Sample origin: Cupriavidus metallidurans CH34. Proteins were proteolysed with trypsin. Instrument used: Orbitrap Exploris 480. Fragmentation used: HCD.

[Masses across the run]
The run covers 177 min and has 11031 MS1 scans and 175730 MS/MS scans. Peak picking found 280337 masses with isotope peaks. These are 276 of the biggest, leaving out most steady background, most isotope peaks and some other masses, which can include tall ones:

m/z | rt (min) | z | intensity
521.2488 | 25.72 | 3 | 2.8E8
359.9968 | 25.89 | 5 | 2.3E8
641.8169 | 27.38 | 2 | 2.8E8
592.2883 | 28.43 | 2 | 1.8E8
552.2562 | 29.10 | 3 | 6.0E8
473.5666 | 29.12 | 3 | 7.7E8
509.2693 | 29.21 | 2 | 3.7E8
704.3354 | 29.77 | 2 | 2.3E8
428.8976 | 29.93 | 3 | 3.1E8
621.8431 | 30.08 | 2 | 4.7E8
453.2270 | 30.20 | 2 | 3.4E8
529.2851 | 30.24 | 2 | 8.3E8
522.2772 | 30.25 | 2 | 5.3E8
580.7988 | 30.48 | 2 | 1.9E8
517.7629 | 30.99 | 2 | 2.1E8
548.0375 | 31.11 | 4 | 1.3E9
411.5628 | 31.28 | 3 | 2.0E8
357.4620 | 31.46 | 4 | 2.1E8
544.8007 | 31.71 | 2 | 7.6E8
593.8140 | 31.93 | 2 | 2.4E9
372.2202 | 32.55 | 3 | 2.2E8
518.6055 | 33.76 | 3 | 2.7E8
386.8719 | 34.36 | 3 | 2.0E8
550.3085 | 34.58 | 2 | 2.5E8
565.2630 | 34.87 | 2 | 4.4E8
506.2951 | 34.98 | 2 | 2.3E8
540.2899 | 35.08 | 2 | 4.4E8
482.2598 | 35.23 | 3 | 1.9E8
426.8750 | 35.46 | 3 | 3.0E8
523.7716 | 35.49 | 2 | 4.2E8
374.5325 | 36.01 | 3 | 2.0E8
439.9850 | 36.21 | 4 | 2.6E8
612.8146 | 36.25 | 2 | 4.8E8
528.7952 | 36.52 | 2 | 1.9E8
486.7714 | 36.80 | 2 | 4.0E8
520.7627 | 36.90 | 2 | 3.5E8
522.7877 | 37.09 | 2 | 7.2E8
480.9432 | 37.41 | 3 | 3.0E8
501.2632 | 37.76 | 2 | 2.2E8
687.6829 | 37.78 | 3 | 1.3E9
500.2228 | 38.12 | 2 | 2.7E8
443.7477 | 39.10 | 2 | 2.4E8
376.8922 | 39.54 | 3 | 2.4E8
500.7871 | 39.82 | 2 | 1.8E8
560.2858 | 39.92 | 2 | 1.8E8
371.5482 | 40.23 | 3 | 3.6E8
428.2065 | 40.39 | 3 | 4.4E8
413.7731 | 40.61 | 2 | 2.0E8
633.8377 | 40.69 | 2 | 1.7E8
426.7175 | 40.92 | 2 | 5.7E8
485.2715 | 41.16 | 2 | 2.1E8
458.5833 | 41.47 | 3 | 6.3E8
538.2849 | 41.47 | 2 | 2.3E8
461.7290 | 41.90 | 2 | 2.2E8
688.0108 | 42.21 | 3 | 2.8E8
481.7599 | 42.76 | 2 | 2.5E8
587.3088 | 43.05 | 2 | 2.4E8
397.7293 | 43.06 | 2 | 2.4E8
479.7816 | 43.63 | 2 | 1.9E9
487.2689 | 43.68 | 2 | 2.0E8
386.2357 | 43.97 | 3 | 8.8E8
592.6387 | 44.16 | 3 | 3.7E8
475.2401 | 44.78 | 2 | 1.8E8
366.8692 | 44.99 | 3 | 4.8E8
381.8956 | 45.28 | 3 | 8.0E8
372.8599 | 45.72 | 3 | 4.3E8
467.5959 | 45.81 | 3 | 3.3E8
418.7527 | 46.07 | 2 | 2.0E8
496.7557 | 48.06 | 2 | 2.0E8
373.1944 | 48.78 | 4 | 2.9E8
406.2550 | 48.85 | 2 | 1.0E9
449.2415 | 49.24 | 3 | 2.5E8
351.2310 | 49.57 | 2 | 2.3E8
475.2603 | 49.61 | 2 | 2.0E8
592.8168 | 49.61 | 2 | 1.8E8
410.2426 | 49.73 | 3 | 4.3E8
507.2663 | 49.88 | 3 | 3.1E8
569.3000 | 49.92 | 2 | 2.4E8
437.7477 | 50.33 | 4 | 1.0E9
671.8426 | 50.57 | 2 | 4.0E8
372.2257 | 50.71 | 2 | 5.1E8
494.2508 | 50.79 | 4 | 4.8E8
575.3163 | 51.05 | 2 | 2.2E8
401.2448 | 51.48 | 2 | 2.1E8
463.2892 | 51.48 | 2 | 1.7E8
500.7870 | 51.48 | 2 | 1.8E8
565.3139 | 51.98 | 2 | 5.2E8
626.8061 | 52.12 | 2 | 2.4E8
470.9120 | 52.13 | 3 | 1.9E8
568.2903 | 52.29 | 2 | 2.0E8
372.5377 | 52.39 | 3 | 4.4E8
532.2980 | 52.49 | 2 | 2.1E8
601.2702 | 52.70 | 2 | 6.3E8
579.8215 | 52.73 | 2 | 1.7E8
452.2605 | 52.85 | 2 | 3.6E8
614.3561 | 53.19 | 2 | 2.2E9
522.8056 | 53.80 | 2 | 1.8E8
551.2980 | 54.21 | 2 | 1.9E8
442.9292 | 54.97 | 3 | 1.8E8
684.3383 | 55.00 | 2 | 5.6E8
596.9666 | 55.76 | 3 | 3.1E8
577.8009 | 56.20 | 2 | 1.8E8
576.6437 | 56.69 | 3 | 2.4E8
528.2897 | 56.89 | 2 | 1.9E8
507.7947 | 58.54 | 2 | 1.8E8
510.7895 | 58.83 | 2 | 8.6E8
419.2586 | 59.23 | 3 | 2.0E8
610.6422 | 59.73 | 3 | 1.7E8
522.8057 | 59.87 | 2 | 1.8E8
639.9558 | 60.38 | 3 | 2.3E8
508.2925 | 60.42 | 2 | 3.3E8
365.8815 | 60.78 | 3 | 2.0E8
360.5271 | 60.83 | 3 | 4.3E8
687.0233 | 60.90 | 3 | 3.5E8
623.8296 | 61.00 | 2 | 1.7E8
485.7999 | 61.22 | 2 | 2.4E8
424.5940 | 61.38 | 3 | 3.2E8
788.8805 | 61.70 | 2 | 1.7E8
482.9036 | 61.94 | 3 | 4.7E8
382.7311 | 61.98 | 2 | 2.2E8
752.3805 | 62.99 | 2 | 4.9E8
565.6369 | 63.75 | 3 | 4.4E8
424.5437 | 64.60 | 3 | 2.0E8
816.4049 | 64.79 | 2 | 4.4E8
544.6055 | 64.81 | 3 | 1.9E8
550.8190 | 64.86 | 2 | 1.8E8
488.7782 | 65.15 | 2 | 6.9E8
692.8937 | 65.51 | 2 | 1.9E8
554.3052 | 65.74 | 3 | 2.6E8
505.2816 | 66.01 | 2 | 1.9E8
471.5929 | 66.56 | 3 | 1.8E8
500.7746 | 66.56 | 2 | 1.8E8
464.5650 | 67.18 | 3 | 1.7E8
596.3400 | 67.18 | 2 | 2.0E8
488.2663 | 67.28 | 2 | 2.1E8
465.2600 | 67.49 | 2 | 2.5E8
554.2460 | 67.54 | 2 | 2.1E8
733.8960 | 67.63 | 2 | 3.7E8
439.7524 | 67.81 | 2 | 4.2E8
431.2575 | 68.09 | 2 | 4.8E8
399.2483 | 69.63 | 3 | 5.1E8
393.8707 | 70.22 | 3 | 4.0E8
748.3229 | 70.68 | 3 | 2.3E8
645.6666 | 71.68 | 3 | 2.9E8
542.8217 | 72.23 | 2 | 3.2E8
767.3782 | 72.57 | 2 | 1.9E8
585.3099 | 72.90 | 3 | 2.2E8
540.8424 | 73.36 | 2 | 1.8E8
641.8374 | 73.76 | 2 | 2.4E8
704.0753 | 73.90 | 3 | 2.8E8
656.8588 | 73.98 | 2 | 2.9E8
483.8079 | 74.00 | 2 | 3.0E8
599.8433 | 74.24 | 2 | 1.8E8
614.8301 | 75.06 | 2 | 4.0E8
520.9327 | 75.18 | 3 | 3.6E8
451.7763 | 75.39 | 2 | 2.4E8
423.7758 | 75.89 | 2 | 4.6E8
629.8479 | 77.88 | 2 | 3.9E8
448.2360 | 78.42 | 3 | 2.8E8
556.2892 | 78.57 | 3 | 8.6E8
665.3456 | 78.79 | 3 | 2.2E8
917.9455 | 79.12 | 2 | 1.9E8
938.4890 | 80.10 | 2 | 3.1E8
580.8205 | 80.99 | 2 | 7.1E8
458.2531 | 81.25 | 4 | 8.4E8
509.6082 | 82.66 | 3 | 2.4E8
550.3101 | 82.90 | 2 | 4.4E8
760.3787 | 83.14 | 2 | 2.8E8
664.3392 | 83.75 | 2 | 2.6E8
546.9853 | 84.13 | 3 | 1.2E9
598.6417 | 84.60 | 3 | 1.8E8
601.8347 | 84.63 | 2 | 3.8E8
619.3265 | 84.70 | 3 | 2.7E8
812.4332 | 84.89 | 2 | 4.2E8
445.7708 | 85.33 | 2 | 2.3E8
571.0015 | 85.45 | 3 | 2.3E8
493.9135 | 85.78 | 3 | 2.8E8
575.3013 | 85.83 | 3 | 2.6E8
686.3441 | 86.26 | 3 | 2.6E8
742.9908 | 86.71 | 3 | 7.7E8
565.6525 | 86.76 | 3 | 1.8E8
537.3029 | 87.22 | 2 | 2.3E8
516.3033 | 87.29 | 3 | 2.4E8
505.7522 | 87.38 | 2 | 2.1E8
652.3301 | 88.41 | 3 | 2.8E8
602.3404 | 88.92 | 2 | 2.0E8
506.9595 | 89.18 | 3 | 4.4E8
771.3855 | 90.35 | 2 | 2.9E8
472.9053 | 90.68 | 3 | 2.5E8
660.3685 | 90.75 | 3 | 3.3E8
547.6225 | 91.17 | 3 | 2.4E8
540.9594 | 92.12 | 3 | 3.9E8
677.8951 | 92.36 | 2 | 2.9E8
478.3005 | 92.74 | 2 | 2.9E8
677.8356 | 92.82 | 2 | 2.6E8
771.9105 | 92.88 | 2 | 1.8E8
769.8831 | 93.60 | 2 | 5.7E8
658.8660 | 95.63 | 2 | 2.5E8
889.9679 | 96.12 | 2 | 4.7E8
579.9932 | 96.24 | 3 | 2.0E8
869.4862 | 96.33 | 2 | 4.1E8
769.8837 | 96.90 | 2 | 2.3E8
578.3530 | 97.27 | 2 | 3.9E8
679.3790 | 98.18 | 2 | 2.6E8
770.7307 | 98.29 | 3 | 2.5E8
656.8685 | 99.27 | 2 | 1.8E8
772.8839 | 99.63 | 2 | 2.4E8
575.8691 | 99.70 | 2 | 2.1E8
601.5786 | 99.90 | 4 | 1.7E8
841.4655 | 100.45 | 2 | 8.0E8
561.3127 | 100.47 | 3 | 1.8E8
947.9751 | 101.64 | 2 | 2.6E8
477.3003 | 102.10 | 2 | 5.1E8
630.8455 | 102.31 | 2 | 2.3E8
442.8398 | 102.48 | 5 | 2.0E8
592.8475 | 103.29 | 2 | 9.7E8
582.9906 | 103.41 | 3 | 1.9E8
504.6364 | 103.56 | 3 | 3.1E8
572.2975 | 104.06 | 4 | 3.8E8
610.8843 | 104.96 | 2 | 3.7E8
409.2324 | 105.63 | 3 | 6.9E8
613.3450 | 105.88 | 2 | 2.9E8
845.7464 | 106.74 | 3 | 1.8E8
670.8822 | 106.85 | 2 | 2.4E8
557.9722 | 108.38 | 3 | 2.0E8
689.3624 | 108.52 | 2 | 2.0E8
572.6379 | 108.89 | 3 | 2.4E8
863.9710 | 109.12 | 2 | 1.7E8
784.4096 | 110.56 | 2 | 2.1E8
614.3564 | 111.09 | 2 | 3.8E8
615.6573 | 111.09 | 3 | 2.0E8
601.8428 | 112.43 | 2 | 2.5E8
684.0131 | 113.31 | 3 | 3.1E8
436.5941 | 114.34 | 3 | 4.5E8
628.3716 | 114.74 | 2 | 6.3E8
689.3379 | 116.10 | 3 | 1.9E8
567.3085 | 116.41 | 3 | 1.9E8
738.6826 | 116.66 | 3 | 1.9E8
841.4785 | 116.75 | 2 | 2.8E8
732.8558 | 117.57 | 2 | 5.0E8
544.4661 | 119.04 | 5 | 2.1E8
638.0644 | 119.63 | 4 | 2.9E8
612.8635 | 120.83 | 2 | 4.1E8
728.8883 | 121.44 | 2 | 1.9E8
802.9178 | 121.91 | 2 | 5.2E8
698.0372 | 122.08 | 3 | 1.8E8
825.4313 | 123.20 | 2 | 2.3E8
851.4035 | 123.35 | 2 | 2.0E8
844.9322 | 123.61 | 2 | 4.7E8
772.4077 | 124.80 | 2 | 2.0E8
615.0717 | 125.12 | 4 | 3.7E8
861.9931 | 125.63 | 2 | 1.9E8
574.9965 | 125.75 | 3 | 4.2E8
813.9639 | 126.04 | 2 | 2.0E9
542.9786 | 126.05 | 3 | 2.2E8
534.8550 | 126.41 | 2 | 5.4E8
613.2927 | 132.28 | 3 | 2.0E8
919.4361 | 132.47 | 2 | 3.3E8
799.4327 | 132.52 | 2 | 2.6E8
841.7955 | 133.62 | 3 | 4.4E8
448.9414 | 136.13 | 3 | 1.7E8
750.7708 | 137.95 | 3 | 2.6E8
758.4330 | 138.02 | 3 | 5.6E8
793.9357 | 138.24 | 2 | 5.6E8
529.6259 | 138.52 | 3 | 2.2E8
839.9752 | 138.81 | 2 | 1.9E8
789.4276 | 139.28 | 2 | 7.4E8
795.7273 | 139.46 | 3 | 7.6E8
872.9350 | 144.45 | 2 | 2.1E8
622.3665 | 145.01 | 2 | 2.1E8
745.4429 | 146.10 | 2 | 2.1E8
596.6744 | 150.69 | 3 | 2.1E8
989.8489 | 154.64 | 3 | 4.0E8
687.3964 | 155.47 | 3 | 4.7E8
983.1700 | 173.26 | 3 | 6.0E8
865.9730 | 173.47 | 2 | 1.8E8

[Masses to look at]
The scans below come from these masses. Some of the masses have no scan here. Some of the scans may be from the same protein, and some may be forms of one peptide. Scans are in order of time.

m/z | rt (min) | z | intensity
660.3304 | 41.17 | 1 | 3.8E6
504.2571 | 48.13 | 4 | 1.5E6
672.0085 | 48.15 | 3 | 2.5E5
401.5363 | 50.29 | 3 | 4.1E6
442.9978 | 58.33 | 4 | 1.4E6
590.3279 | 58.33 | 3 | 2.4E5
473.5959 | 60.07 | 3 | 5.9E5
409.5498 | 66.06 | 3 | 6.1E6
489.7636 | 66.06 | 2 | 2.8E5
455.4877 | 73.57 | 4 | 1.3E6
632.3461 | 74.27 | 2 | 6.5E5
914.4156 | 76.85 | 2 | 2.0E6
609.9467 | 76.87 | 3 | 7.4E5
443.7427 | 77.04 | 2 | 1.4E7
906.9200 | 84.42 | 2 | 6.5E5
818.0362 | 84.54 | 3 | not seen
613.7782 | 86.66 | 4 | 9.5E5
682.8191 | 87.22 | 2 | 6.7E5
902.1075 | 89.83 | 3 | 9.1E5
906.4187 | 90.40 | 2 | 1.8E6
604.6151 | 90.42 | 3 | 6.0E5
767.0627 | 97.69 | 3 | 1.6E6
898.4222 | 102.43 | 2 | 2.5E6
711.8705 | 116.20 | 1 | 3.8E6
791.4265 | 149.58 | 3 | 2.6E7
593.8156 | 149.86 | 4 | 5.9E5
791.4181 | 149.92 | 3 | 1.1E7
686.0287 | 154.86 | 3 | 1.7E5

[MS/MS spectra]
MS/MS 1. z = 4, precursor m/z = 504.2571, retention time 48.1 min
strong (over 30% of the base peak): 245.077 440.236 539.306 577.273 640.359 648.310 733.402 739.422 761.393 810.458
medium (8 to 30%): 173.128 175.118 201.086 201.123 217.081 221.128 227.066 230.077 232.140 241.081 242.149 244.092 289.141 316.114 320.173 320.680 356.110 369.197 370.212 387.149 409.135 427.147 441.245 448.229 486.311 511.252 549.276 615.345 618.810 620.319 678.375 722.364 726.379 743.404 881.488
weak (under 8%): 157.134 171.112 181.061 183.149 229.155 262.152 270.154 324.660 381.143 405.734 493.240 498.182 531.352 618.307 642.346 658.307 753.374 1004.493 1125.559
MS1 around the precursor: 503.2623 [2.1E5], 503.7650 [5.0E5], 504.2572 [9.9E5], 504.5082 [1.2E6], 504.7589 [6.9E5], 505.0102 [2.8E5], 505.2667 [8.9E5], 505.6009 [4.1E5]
Marked peaks:
175.12	y1
232.14	y2
369.20	y3
440.24	y4
539.31	y5
270.15	y5^2+
640.36	y6
320.68	y6^2+
739.42	y7
370.21	y7^2+
810.46	y8
405.73	y8^2+
881.49	y9
441.25	y9^2+
1125.56	y11
320.17	b2
448.23	b3
577.27	b4
289.14	b4^2+
648.31	b5
324.66	b5^2+
761.39	b6
1004.49	b8
618.31	y12-H2O^2+
618.81	y12-NH3^2+
549.28	a4
620.32	a5
733.40	a6
171.11	AV internal
173.13	VT-CO internal
201.09	EA internal
201.12	VT internal
217.08	DE-CO internal
227.07	DE-H2O internal
242.15	LQ internal
244.09	QD internal
245.08	DE internal
316.11	DEA internal
387.15	DEAA internal
Peptide: RYQEALQDEAAVTVAHGR
Confidence: 99%
Source protein: Uncharacterized protein (Rmet_4721, Q1LE43)

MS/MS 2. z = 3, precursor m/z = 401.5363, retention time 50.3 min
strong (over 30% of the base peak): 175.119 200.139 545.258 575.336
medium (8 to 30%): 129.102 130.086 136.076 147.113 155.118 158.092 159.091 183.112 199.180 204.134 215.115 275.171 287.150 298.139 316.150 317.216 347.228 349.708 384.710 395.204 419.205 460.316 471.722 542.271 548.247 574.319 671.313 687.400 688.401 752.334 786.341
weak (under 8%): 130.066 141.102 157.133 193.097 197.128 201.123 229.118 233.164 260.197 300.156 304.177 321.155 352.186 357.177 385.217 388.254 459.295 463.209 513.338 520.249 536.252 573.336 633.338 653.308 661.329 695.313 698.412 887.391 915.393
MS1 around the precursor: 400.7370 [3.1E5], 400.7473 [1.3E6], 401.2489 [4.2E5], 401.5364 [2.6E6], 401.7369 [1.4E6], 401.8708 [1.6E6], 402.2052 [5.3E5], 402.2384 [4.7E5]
Marked peaks:
175.12	y1
395.20	y3
542.27	y4
671.31	y5
786.34	y6
471.72	y7^2+
545.26	y8^2+
661.33	b5
158.09	y1-NH3
321.16	y2-NH3
653.31	y5-H2O
463.21	y7-NH3^2+
536.25	y8-H2O^2+
233.16	a2
633.34	a5
419.21	FRD internal
548.25	FRDE internal
136.08	immonium Y
Peptide: IFRDEFGYR
Confidence: 99%
Source protein: Uncharacterized protein (Rmet_2669, Q1LJY4)
Probable co-eluting peptide: LLDALGAK, 2+, precursor 400.75. Ions: y1 147.11, y3 275.17, y4 388.25, y5 459.30, y6 574.32, y7 687.40

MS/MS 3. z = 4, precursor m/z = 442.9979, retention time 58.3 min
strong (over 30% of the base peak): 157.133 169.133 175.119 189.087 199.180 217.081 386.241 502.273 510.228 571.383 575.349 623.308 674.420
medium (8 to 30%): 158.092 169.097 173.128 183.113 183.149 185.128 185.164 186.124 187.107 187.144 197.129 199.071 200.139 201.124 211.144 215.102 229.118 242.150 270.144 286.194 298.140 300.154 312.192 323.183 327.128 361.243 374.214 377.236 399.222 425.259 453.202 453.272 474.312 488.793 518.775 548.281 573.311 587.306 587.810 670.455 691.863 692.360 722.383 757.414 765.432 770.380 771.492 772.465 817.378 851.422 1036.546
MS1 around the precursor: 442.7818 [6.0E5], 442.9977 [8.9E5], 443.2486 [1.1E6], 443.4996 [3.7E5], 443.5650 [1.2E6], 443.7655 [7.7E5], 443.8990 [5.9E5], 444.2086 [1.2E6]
Marked peaks:
175.12	y1
453.20	y3
510.23	y4
623.31	y5
722.38	y6
851.42	y7
1036.55	y8
518.78	y8^2+
587.31	y9^2+
757.41	y12^2+
158.09	y1-NH3
691.86	y11-H2O^2+
692.36	y11-NH3^2+
399.22	EVIG internal
587.81	y9^2+ isotope
Peptide: AALLQVHK[Carbamidomethyl]EVIGYDR
Confidence: 90%
Source protein: Uncharacterized protein (Rmet_4721, Q1LE43)

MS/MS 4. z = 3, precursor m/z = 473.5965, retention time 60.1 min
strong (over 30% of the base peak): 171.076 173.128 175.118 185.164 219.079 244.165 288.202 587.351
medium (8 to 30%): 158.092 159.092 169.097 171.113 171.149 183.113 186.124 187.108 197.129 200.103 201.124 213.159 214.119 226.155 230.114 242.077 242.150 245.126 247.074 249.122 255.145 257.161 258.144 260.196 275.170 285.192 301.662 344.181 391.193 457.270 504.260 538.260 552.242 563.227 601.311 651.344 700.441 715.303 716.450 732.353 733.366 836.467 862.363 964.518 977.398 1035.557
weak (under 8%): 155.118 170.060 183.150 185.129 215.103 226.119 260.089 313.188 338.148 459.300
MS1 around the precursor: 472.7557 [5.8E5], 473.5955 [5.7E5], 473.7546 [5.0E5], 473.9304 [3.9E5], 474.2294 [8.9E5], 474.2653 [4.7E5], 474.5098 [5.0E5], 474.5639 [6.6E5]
Marked peaks:
175.12	y1
391.19	y3
538.26	y4
651.34	y5
836.47	y6
964.52	y7
1035.56	y8
171.11	b2
242.15	b3
313.19	b4
158.09	y1-NH3
285.19	a4
Peptide: AVAAAAQK[Carbamidomethyl]LFSER
Confidence: 90%
Source protein: Uncharacterized protein (Rmet_4721, Q1LE43)

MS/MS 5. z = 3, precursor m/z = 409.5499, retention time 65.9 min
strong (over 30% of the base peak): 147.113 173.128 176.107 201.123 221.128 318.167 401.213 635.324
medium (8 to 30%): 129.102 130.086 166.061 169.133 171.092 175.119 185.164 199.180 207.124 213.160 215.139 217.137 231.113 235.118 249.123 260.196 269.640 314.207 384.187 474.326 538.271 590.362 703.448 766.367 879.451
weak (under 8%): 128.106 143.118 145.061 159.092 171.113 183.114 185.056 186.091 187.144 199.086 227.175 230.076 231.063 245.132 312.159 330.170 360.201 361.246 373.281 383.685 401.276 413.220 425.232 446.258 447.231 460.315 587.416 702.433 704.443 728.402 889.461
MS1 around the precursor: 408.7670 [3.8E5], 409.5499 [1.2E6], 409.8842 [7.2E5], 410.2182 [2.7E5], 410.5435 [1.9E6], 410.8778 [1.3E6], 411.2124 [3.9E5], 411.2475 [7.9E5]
Marked peaks:
175.12	y1
401.21	y3
538.27	y4
269.64	y4^2+
635.32	y5
318.17	y5^2+
766.37	y6
383.69	y6^2+
879.45	y7
249.12	b2
384.19	y3-NH3
231.11	b2-H2O
221.13	a2
314.21	TVL internal
Peptide: FTVLMPHPER
Confidence: 99%
Source protein: Phosphoribosylformylglycinamidine synthase (purL, Q1LM77)

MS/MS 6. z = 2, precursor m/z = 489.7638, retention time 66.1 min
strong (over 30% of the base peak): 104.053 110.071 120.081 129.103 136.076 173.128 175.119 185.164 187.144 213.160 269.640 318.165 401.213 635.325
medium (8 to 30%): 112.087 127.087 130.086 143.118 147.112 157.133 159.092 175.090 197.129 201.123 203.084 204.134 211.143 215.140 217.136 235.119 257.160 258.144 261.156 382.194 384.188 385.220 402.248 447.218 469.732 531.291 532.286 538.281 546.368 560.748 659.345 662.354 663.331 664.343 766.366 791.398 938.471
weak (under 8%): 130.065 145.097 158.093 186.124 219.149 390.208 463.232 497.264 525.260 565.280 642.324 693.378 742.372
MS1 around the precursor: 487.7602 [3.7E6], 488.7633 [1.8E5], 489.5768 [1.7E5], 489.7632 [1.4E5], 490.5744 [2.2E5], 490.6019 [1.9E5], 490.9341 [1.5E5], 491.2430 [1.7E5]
Compared with scan 5, this peptide measures about 248.11 Da lighter. The two peak together, so the shorter may have broken off the longer in the ion source. The peaks in common include scan 5's y1, y3, y4^2+, y5, y5^2+ and y6.
Marked peaks:
175.12	y1
401.21	y3
269.64	y4^2+
635.33	y5
318.17	y5^2+
766.37	y6
213.16	b2
158.09	y1-NH3
384.19	y3-NH3
185.16	a2
235.12	PH internal
104.05	immonium M
110.07	immonium H
112.09	immonium R-NH3
Peptide: VLMPHPER
Confidence: 99%
Source protein: Phosphoribosylformylglycinamidine synthase (purL, Q1LM77)

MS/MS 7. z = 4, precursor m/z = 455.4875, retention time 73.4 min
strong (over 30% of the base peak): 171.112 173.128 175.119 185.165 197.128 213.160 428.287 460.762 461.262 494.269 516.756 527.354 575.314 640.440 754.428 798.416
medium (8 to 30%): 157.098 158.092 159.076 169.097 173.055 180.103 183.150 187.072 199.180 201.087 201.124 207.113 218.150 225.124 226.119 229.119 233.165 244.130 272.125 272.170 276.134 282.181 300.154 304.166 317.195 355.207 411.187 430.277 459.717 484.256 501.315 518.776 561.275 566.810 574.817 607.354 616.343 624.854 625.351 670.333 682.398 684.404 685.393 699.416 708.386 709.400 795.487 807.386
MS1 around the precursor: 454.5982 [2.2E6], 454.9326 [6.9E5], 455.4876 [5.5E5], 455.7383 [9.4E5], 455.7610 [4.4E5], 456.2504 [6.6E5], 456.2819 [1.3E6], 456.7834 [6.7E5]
Marked peaks:
218.15	y2
355.21	y3
484.26	y4
670.33	y5
807.39	y6
516.76	y8^2+
171.11	b2
300.15	b3
575.31	b10^2+
201.12	y2-NH3
459.72	y7-NH3^2+
Peptide: VAEFQLVPQHWEHAK
Confidence: 99%
Source protein: Uncharacterized protein (Rmet_2669, Q1LJY4)
Probable co-eluting peptide: DGVIVPALK, 2+, precursor 456.28. Ions: b2 173.06, b3 272.13, y4 428.29, y5 527.35, y6 640.44

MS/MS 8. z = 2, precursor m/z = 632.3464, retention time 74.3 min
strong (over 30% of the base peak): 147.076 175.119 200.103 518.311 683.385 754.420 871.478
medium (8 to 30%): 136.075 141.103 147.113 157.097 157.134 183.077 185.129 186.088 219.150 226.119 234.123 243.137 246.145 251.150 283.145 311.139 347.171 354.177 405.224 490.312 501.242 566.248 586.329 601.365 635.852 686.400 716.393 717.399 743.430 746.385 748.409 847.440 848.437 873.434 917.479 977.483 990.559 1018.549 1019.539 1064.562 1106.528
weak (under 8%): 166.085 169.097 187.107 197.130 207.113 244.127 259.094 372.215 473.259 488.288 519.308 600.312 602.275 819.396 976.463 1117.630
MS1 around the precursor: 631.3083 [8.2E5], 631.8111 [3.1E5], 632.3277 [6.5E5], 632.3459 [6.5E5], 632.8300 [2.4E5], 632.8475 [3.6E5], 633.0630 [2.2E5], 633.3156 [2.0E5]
Marked peaks:
147.08	y1
246.15	y2
746.39	y7
251.15	b2
405.22	b4
518.31	b5
686.40	b7
743.43	b8
372.22	b8^2+
871.48	b9
1018.55	b10
1117.63	b11
490.31	a5
990.56	a10
226.12	PAG internal
354.18	PAGQ internal
600.31	PAGQFV internal
Peptide: LHGPIPAGQFVQ
Confidence: 99%
Source protein: Uncharacterized protein (Rmet_4721, Q1LE43)

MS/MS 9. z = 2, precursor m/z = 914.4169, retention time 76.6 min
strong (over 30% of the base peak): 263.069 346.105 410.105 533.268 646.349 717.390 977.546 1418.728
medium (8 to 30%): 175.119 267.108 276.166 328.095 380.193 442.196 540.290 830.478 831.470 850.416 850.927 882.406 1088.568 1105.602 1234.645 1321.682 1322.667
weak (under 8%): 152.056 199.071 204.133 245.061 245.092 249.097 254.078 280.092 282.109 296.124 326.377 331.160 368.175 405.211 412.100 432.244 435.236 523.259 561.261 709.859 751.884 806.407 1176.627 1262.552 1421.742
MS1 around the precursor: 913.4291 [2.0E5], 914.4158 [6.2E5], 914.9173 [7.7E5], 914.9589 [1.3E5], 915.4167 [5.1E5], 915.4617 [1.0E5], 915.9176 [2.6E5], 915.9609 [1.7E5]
Marked peaks:
175.12	y1
276.17	y2
405.21	y3
533.27	y4
646.35	y5
717.39	y6
830.48	y7
977.55	y8
1105.60	y9
1234.65	y10
1321.68	y11
1418.73	y12
709.86	y12^2+
263.07	b2
410.11	b3
1088.57	y9-NH3
199.07	b2-CH4SO
245.06	b2-H2O
346.11	b3-CH4SO
442.20	PSEQ internal
Peptide: M[Oxidation]DM[Oxidation]PSEQFLAIQETR
Confidence: 99%
Source protein: Uncharacterized protein (Rmet_4721, Q1LE43)

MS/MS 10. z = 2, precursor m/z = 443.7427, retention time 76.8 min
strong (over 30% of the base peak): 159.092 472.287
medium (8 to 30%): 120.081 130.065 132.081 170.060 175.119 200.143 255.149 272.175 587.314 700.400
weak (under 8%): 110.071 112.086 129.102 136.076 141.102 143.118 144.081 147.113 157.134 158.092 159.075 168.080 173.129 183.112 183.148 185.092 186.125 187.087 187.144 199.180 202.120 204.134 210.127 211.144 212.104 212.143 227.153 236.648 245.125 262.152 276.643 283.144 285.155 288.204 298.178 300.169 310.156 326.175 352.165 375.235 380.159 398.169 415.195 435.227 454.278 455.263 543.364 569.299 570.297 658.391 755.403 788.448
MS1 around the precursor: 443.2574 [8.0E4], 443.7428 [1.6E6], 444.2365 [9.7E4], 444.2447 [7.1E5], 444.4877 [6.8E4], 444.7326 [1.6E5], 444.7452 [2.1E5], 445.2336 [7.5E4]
Marked peaks:
175.12	y1
262.15	y2
375.24	y3
472.29	y4
236.65	y4^2+
587.31	y5
700.40	y6
300.17	b2
415.20	b3
158.09	y1-NH3
245.13	y2-NH3
454.28	y4-H2O
455.26	y4-NH3
569.30	y5-H2O
285.16	y5-H2O^2+
272.18	a2
435.23	p-NH3^2+
183.15	PL-CO internal
211.14	PL internal
298.18	PLS internal
112.09	immonium R-NH3
159.09	immonium W
Peptide: WLDPLSR
Confidence: 99%
Source protein: Uncharacterized protein (Rmet_4721, Q1LE43)

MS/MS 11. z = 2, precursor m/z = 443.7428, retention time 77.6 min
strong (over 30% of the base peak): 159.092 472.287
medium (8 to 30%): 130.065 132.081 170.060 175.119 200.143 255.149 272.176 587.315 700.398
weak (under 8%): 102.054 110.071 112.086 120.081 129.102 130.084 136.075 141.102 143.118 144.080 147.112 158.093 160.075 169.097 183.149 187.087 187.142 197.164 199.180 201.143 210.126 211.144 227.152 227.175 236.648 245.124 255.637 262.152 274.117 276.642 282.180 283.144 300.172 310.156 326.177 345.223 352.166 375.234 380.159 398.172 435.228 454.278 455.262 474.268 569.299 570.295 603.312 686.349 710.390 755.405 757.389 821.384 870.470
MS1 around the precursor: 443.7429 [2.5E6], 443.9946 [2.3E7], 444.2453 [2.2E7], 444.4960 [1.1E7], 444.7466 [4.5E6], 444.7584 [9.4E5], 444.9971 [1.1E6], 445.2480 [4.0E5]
Same precursor as scan 10. Shared peaks include scan 10's b2, y1, y2, y3, y4, y4^2+, y5 and y6.
Marked peaks:
175.12	y1
262.15	y2
375.23	y3
472.29	y4
236.65	y4^2+
587.32	y5
700.40	y6
300.17	b2
158.09	y1-NH3
245.12	y2-NH3
454.28	y4-H2O
455.26	y4-NH3
569.30	y5-H2O
272.18	a2
435.23	p-NH3^2+
183.15	PL-CO internal
211.14	PL internal
112.09	immonium R-NH3
159.09	immonium W
Peptide: WLDPLSR
Confidence: 99%
Source protein: Uncharacterized protein (Rmet_4721, Q1LE43)

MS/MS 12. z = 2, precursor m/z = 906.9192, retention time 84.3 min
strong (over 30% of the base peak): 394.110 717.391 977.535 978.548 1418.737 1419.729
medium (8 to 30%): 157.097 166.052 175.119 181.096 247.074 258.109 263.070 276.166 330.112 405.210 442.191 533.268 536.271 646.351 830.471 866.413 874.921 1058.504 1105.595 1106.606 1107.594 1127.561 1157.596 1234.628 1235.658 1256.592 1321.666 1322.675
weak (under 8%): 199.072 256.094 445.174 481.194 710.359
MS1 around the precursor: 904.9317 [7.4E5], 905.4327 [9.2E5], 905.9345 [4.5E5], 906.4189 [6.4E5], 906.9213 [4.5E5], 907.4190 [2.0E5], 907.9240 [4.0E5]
Marked peaks:
175.12	y1
276.17	y2
405.21	y3
533.27	y4
646.35	y5
717.39	y6
830.47	y7
977.54	y8
1105.60	y9
1234.63	y10
1321.67	y11
1418.74	y12
263.07	b2
394.11	b3
199.07	b2-CH4SO
330.11	b3-CH4SO
247.07	DM internal
258.11	EQ internal
442.19	PSEQ internal
445.17	MPSE internal
1106.61	y9 isotope
1322.68	y11 isotope
1419.73	y12 isotope
Peptide: M[Oxidation]DMPSEQFLAIQETR selected as M+1
Confidence: 55%
Could also be: MDM[Oxidation]PSEQFLAIQETR selected as M+1 (45%)
Source protein: Uncharacterized protein (Rmet_4721, Q1LE43)

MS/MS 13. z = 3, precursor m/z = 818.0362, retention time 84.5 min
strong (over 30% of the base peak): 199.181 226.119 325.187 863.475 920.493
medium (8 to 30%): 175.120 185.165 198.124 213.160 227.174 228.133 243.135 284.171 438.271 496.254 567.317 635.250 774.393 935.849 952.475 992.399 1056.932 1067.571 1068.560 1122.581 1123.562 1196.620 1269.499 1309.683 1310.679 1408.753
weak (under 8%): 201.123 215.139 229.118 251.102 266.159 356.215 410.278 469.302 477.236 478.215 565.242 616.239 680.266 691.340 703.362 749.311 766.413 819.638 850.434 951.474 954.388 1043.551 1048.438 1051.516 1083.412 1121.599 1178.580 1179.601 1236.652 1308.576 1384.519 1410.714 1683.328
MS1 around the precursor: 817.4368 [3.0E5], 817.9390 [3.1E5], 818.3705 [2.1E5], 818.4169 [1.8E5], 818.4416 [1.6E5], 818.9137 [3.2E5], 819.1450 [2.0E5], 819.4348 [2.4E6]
Marked peaks:
175.12	y1
565.24	y4
680.27	y5
954.39	y7
1083.41	y8
1269.50	y10
635.25	y10^2+
1384.52	y11
749.31	y12^2+
935.85	y15^2+
992.40	y16^2+
1056.93	y17^2+
227.17	b2
469.30	b4
199.18	a2
356.22	IIE internal
Peptide: LIIEIDEELDGEEHHDETC[Carbamidomethyl]R
Confidence: 99%
Source protein: Uncharacterized protein (Rmet_4721, Q1LE43)

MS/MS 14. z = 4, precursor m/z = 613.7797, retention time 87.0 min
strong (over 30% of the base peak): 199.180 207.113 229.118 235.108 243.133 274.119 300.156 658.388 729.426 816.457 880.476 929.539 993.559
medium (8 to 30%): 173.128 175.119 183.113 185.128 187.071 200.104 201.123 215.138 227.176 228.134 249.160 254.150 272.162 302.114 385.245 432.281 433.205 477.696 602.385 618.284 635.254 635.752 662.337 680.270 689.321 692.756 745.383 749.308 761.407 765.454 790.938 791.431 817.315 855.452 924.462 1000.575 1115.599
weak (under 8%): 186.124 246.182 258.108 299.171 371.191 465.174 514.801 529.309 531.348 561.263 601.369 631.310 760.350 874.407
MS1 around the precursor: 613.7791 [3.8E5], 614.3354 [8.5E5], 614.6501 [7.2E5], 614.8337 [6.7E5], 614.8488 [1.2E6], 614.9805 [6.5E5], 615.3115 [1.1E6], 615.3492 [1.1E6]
Same neutral mass as scan 13, at another charge, but 2 min later. Recurring here: scan 13's b2, y1, y5, y10^2+ and y12^2+.
Marked peaks:
175.12	y1
680.27	y5
817.32	y6
477.70	y7^2+
635.25	y10^2+
692.76	y11^2+
749.31	y12^2+
227.18	b2
274.12	y4-H2O^2+
199.18	a2
635.75	y10^2+ isotope
Peptide: LIIEIDEELDGEEHHDETC[Carbamidomethyl]R
Confidence: 90%
Source protein: Uncharacterized protein (Rmet_4721, Q1LE43)
Probable co-eluting peptide: AYLDYAVSVVK, 2+, precursor 614.33. Ions: b2 235.11, y2 246.18, y4 432.28, y5 531.35, y6 602.39, y7 765.45, y8 880.48, y9 993.56

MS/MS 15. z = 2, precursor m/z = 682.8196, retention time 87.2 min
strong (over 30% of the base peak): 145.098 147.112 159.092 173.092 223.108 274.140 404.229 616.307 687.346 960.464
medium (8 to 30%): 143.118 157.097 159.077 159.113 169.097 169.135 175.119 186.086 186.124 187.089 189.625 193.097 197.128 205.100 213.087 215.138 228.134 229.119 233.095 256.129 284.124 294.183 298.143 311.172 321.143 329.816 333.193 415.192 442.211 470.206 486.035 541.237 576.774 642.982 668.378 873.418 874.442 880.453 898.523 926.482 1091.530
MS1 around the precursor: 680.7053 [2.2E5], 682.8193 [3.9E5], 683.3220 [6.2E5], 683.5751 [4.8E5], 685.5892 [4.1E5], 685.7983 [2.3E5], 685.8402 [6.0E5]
Marked peaks:
147.11	y1
333.19	y2
404.23	y3
616.31	y5
687.35	y6
873.42	y7
960.46	y8
173.09	b2
274.14	b3
256.13	b3-H2O
145.10	a2
169.10	AP internal
205.10	TM-CO internal
213.09	PD internal
233.10	TM internal
284.12	APD internal
442.21	SWAP internal
470.21	WAPD internal
159.09	immonium W
Peptide: TATMSWAPDAWK
Confidence: 99%
Source protein: Phosphoribosylformylglycinamidine synthase (purL, Q1LM77)

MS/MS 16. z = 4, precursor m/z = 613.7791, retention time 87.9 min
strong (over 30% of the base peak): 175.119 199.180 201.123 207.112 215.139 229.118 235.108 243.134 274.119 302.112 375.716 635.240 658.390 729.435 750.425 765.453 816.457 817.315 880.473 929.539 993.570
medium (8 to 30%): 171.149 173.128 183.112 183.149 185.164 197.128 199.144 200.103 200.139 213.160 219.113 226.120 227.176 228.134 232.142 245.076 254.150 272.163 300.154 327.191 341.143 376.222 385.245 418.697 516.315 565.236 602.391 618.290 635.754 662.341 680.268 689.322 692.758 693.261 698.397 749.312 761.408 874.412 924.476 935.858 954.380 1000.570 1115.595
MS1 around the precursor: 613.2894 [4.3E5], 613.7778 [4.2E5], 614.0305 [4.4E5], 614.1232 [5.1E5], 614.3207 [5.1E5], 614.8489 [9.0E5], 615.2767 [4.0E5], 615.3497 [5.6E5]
The same neutral mass as scan 13, at another charge, but 3 min later. Shared peaks include that scan's b2, y1, y4, y5, y7, y10^2+, y12^2+ and y15^2+.
Marked peaks:
175.12	y1
565.24	y4
680.27	y5
817.32	y6
954.38	y7
635.24	y10^2+
692.76	y11^2+
749.31	y12^2+
935.86	y15^2+
227.18	b2
274.12	y4-H2O^2+
199.18	a2
693.26	y11^2+ isotope
Peptide: LIIEIDEELDGEEHHDETC[Carbamidomethyl]R
Confidence: 99%
Source protein: Uncharacterized protein (Rmet_4721, Q1LE43)

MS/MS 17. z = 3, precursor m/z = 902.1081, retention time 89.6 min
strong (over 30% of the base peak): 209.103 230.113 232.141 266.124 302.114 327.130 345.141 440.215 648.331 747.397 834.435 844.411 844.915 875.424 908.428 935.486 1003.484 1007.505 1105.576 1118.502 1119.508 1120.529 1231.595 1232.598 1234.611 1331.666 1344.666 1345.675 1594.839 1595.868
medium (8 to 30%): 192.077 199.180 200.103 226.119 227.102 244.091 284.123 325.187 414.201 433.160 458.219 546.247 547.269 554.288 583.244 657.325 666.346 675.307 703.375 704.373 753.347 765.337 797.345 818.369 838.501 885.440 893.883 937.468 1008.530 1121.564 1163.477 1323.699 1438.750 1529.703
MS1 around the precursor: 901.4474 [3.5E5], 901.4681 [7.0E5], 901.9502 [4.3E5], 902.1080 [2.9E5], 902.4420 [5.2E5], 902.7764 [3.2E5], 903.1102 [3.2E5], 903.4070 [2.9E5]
Marked peaks:
232.14	y2
648.33	y6
747.40	y7
834.44	y8
935.49	y9
1105.58	y11
1234.61	y12
1331.67	y13
666.35	y13^2+
844.41	y17^2+
200.10	b3
675.31	b7-H2O
885.44	b9-H2O
284.12	PEG internal
325.19	PLN internal
327.13	NPN[Deamidated] internal
440.22	LNPN[Deamidated] internal
844.92	y17^2+ isotope
Peptide: GAATQTYPLNPN[Deamidated]GSPEGITSVTTVDGR
Confidence: 90%
Source protein: Phosphoribosylformylglycinamidine synthase (purL, Q1LM77)

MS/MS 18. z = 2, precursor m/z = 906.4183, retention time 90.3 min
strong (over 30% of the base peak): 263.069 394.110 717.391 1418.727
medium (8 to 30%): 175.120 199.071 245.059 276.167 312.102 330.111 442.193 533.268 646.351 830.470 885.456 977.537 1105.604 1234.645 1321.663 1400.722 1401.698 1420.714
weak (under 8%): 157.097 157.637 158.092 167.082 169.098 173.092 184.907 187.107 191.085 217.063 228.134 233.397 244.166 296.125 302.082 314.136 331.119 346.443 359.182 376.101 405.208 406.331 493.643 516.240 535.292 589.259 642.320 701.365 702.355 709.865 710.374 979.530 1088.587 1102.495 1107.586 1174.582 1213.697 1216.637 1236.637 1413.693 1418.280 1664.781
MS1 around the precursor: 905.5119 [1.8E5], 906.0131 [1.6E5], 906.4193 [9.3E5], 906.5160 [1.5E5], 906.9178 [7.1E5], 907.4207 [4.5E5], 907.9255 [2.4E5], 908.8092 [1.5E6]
Compared with scan 9, this peptide measures about 16.00 Da lighter. Shared peaks include that scan's y6, y7, y8, y9, y10, y11, y12 and y12^2+. Moved by the same mass: scan 9's b3 to 394.11.
Marked peaks:
175.12	y1
276.17	y2
405.21	y3
533.27	y4
646.35	y5
717.39	y6
830.47	y7
977.54	y8
1105.60	y9
1234.65	y10
1321.66	y11
1418.73	y12
709.87	y12^2+
1664.78	y14
263.07	b2
394.11	b3
158.09	y1-NH3
516.24	y4-NH3
1088.59	y9-NH3
1216.64	y10-H2O
1400.72	y12-H2O
1401.70	y12-NH3
701.37	y12-NH3^2+
199.07	b2-CH4SO
245.06	b2-H2O
330.11	b3-CH4SO
376.10	b3-H2O
296.13	PSE-H2O internal
314.14	PSE internal
442.19	PSEQ internal
589.26	PSEQF internal
Peptide: M[Oxidation]DMPSEQFLAIQETR
Confidence: 99%
Source protein: Uncharacterized protein (Rmet_4721, Q1LE43)

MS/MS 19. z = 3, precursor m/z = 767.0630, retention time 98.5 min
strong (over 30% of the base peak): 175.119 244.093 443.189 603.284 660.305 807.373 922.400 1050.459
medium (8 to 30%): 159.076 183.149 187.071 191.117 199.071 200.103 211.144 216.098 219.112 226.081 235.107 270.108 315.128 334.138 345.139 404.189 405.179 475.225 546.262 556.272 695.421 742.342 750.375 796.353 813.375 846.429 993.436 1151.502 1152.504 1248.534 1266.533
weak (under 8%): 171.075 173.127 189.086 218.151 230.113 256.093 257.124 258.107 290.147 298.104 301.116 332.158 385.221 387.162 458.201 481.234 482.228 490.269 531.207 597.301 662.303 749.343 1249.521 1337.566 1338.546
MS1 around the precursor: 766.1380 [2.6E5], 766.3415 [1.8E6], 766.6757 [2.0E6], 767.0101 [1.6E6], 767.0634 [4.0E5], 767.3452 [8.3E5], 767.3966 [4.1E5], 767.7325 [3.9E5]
Marked peaks:
218.15	y2
846.43	y8
211.14	b2
546.26	y10-NH3^2+
183.15	a2
Peptide: IPIVVAHGEGFADFSQQGDIAK
Confidence: 60%
Source protein: Phosphoribosylformylglycinamidine synthase (purL, Q1LM77), if the peptide is right
Probable co-eluting peptide: NEAQIADAFADTGADFGGAAGGDR, 3+, precursor 766.34. Ions: y1 175.12, b2 244.09, y2 290.15, b3 315.13, y4 404.19, b4 443.19, y5 475.23, b5 556.27, y7 603.28, y8 660.31, y9 807.37, b8 813.38, y10 922.40, y11 993.44, y12 1050.46, y13 1151.50, y14 1266.53, y15 1337.57

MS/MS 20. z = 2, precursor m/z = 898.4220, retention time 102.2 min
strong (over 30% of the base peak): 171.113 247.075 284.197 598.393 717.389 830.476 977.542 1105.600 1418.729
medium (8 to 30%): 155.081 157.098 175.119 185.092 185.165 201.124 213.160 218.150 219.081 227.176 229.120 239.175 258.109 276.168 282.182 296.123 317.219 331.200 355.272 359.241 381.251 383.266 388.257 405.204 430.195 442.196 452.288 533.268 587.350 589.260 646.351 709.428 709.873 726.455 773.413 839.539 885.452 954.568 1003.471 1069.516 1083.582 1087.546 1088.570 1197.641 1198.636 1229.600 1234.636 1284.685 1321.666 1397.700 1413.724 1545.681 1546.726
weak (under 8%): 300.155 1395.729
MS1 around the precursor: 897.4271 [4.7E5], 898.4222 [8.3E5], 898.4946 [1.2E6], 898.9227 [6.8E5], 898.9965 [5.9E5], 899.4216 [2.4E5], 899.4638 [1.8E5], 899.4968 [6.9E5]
Against scan 18, this peptide measures about 15.99 Da lighter. The peaks in common include that scan's y6, y7, y8, y9, y10, y11, y12 and y12^2+. Shifted by that mass: scan 18's b2 to 247.08.
Marked peaks:
175.12	y1
276.17	y2
405.20	y3
533.27	y4
646.35	y5
717.39	y6
830.48	y7
977.54	y8
1105.60	y9
1234.64	y10
1321.67	y11
1418.73	y12
709.87	y12^2+
247.08	b2
1088.57	y9-NH3
219.08	a2
442.20	PSEQ internal
589.26	PSEQF internal
Peptide: MDMPSEQFLAIQETR
Confidence: 99%
Source protein: Uncharacterized protein (Rmet_4721, Q1LE43)

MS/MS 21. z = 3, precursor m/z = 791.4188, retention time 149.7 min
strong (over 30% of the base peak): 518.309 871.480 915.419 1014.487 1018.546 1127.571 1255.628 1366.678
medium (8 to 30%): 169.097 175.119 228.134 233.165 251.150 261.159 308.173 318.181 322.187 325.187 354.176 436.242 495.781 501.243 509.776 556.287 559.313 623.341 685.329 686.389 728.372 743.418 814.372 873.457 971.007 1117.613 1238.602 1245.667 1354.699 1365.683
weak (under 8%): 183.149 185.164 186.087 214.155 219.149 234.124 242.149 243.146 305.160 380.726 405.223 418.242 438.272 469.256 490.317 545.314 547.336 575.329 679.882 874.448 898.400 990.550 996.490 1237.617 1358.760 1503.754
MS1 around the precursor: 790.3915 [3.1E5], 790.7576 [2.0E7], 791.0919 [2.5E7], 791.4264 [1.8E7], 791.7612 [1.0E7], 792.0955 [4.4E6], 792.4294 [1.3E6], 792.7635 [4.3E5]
Relative to scan 8, this peptide measures about 1108.56 Da heavier. Shared peaks include that scan's b2, b4, b5, b8, b9, b10 and b11. Moved by the same mass: scan 8's y1 to 1255.63 (y10 here), y2 to 1354.70 (y11 here).
Marked peaks:
175.12	y1
322.19	y2
469.26	y3
556.29	y4
685.33	y5
814.37	y6
915.42	y7
1014.49	y8
1127.57	y9
1255.63	y10
1354.70	y11
251.15	b2
308.17	b3
405.22	b4
518.31	b5
743.42	b8
871.48	b9
436.24	b9^2+
1018.55	b10
509.78	b10^2+
1117.61	b11
559.31	b11^2+
1245.67	b12
623.34	b12^2+
1358.76	b13
679.88	b13^2+
305.16	y2-NH3
898.40	y7-NH3
1237.62	y10-H2O
1238.60	y10-NH3
490.32	a5
990.55	a10
169.10	PA internal
186.09	GQ internal
214.16	QL-CO internal
228.13	VQ internal
242.15	QL internal
354.18	PAGQ internal
501.24	PAGQF internal
Peptide: LHGPIPAGQFVQLVTEESFFR
Confidence: 99%
Source protein: Uncharacterized protein (Rmet_4721, Q1LE43)

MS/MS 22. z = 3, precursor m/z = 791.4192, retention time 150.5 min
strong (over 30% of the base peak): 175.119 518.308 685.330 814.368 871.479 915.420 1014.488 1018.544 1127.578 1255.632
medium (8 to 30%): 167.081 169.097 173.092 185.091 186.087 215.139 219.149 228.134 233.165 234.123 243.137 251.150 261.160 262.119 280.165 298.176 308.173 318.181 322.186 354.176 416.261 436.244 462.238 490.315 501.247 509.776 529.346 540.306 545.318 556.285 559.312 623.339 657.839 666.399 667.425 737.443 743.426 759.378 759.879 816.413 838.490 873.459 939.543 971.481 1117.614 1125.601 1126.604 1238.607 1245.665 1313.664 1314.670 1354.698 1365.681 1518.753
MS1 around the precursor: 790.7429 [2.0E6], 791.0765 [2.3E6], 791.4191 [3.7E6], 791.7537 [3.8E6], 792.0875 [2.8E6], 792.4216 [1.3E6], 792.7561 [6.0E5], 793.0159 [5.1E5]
Same precursor as scan 21. Shared peaks include scan 21's y4, y5, y6, y7, y8, y9, y10 and y11.
Marked peaks:
175.12	y1
322.19	y2
556.29	y4
685.33	y5
814.37	y6
915.42	y7
1014.49	y8
1127.58	y9
1255.63	y10
1354.70	y11
251.15	b2
308.17	b3
518.31	b5
743.43	b8
871.48	b9
436.24	b9^2+
1018.54	b10
509.78	b10^2+
1117.61	b11
559.31	b11^2+
1245.67	b12
623.34	b12^2+
1238.61	y10-NH3
490.32	a5
169.10	PA internal
186.09	GQ internal
228.13	VQ internal
354.18	PAGQ internal
501.25	PAGQF internal
Peptide: LHGPIPAGQFVQLVTEESFFR
Confidence: 99%
Source protein: Uncharacterized protein (Rmet_4721, Q1LE43)
Probable co-eluting peptide: EAPSILEIGFGMGETTAHIAGLR, 3+, precursor 790.74. Ions: y4 416.26, y5 529.35, y7 737.44, y8 838.49, y9 939.54, y11 1125.60, y13 1313.66

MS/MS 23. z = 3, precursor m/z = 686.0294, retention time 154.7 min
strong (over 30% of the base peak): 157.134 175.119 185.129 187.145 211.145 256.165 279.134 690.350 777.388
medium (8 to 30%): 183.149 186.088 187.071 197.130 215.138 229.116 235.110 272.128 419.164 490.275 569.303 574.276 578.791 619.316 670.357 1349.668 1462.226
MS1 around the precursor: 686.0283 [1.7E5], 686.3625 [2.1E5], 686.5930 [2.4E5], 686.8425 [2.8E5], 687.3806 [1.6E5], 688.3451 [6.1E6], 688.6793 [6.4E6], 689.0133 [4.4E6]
Marked peaks:
175.12	y1
490.28	y4
619.32	y5
690.35	y6
777.39	y7
187.07	b2
256.17	LAA internal
Peptide: DAGPELLAAVQTISAEAPFR
Confidence: 90%
Source protein: Alpha-ketoglutarate-dependent dioxygenase AlkB (alkB2, Q1LCJ9)

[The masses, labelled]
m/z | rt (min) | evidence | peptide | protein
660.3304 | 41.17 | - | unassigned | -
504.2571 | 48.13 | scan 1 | RYQEALQDEAAVTVAHGR | Uncharacterized protein (Q1LE43)
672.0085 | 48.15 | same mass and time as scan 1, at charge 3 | RYQEALQDEAAVTVAHGR | Uncharacterized protein (Q1LE43)
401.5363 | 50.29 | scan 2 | IFRDEFGYR | Uncharacterized protein (Q1LJY4)
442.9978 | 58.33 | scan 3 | AALLQVHK[Carbamidomethyl]EVIGYDR | Uncharacterized protein (Q1LE43)
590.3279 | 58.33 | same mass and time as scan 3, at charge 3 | AALLQVHK[Carbamidomethyl]EVIGYDR | Uncharacterized protein (Q1LE43)
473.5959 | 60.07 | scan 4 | AVAAAAQK[Carbamidomethyl]LFSER | Uncharacterized protein (Q1LE43)
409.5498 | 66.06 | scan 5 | FTVLMPHPER | purL
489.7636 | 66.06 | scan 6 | VLMPHPER | purL
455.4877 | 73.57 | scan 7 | VAEFQLVPQHWEHAK | Uncharacterized protein (Q1LJY4)
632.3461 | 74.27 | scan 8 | LHGPIPAGQFVQ | Uncharacterized protein (Q1LE43)
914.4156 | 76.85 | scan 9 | M[Oxidation]DM[Oxidation]PSEQFLAIQETR | Uncharacterized protein (Q1LE43)
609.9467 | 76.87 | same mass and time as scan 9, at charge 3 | M[Oxidation]DM[Oxidation]PSEQFLAIQETR | Uncharacterized protein (Q1LE43)
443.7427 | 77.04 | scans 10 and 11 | WLDPLSR | Uncharacterized protein (Q1LE43)
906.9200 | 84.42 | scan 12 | M[Oxidation]DMPSEQFLAIQETR selected as M+1 (site uncertain) | Uncharacterized protein (Q1LE43)
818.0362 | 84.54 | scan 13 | LIIEIDEELDGEEHHDETC[Carbamidomethyl]R | Uncharacterized protein (Q1LE43)
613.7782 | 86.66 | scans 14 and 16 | LIIEIDEELDGEEHHDETC[Carbamidomethyl]R | Uncharacterized protein (Q1LE43)
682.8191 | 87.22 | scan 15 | TATMSWAPDAWK | purL
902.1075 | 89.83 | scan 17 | GAATQTYPLNPN[Deamidated]GSPEGITSVTTVDGR | purL
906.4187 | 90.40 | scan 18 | M[Oxidation]DMPSEQFLAIQETR | Uncharacterized protein (Q1LE43)
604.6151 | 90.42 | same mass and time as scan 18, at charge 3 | M[Oxidation]DMPSEQFLAIQETR | Uncharacterized protein (Q1LE43)
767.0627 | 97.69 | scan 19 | IPIVVAHGEGFADFSQQGDIAK (uncertain) | purL, if the peptide is right
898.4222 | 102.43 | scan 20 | MDMPSEQFLAIQETR | Uncharacterized protein (Q1LE43)
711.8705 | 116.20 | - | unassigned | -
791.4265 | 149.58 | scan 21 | LHGPIPAGQFVQLVTEESFFR | Uncharacterized protein (Q1LE43)
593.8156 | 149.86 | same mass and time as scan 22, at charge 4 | LHGPIPAGQFVQLVTEESFFR | Uncharacterized protein (Q1LE43)
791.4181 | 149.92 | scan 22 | LHGPIPAGQFVQLVTEESFFR | Uncharacterized protein (Q1LE43)
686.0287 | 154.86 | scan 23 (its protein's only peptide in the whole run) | DAGPELLAAVQTISAEAPFR | alkB2 (rests on one peptide)

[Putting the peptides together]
- Scans 1, 3, 4, 8, 9, 10, 11, 12, 13, 14, 16, 18, 20, 21 and 22: 8 peptides of Uncharacterized protein (Rmet_4721, Q1LE43). These scans cover residues 1-15, 24-38, 44-104 and 112-129 of its 141 residues.
- Scans 2 and 7: 2 peptides of Uncharacterized protein (Rmet_2669, Q1LJY4). These scans cover residues 46-60 and 97-105 of its 138 residues.
- Scans 5, 6, 15 and 17: 4 peptides of Phosphoribosylformylglycinamidine synthase (purL, Q1LM77). These scans cover residues 1276-1312 and 1316-1327 of its 1348 residues. Scan 19 may belong here too.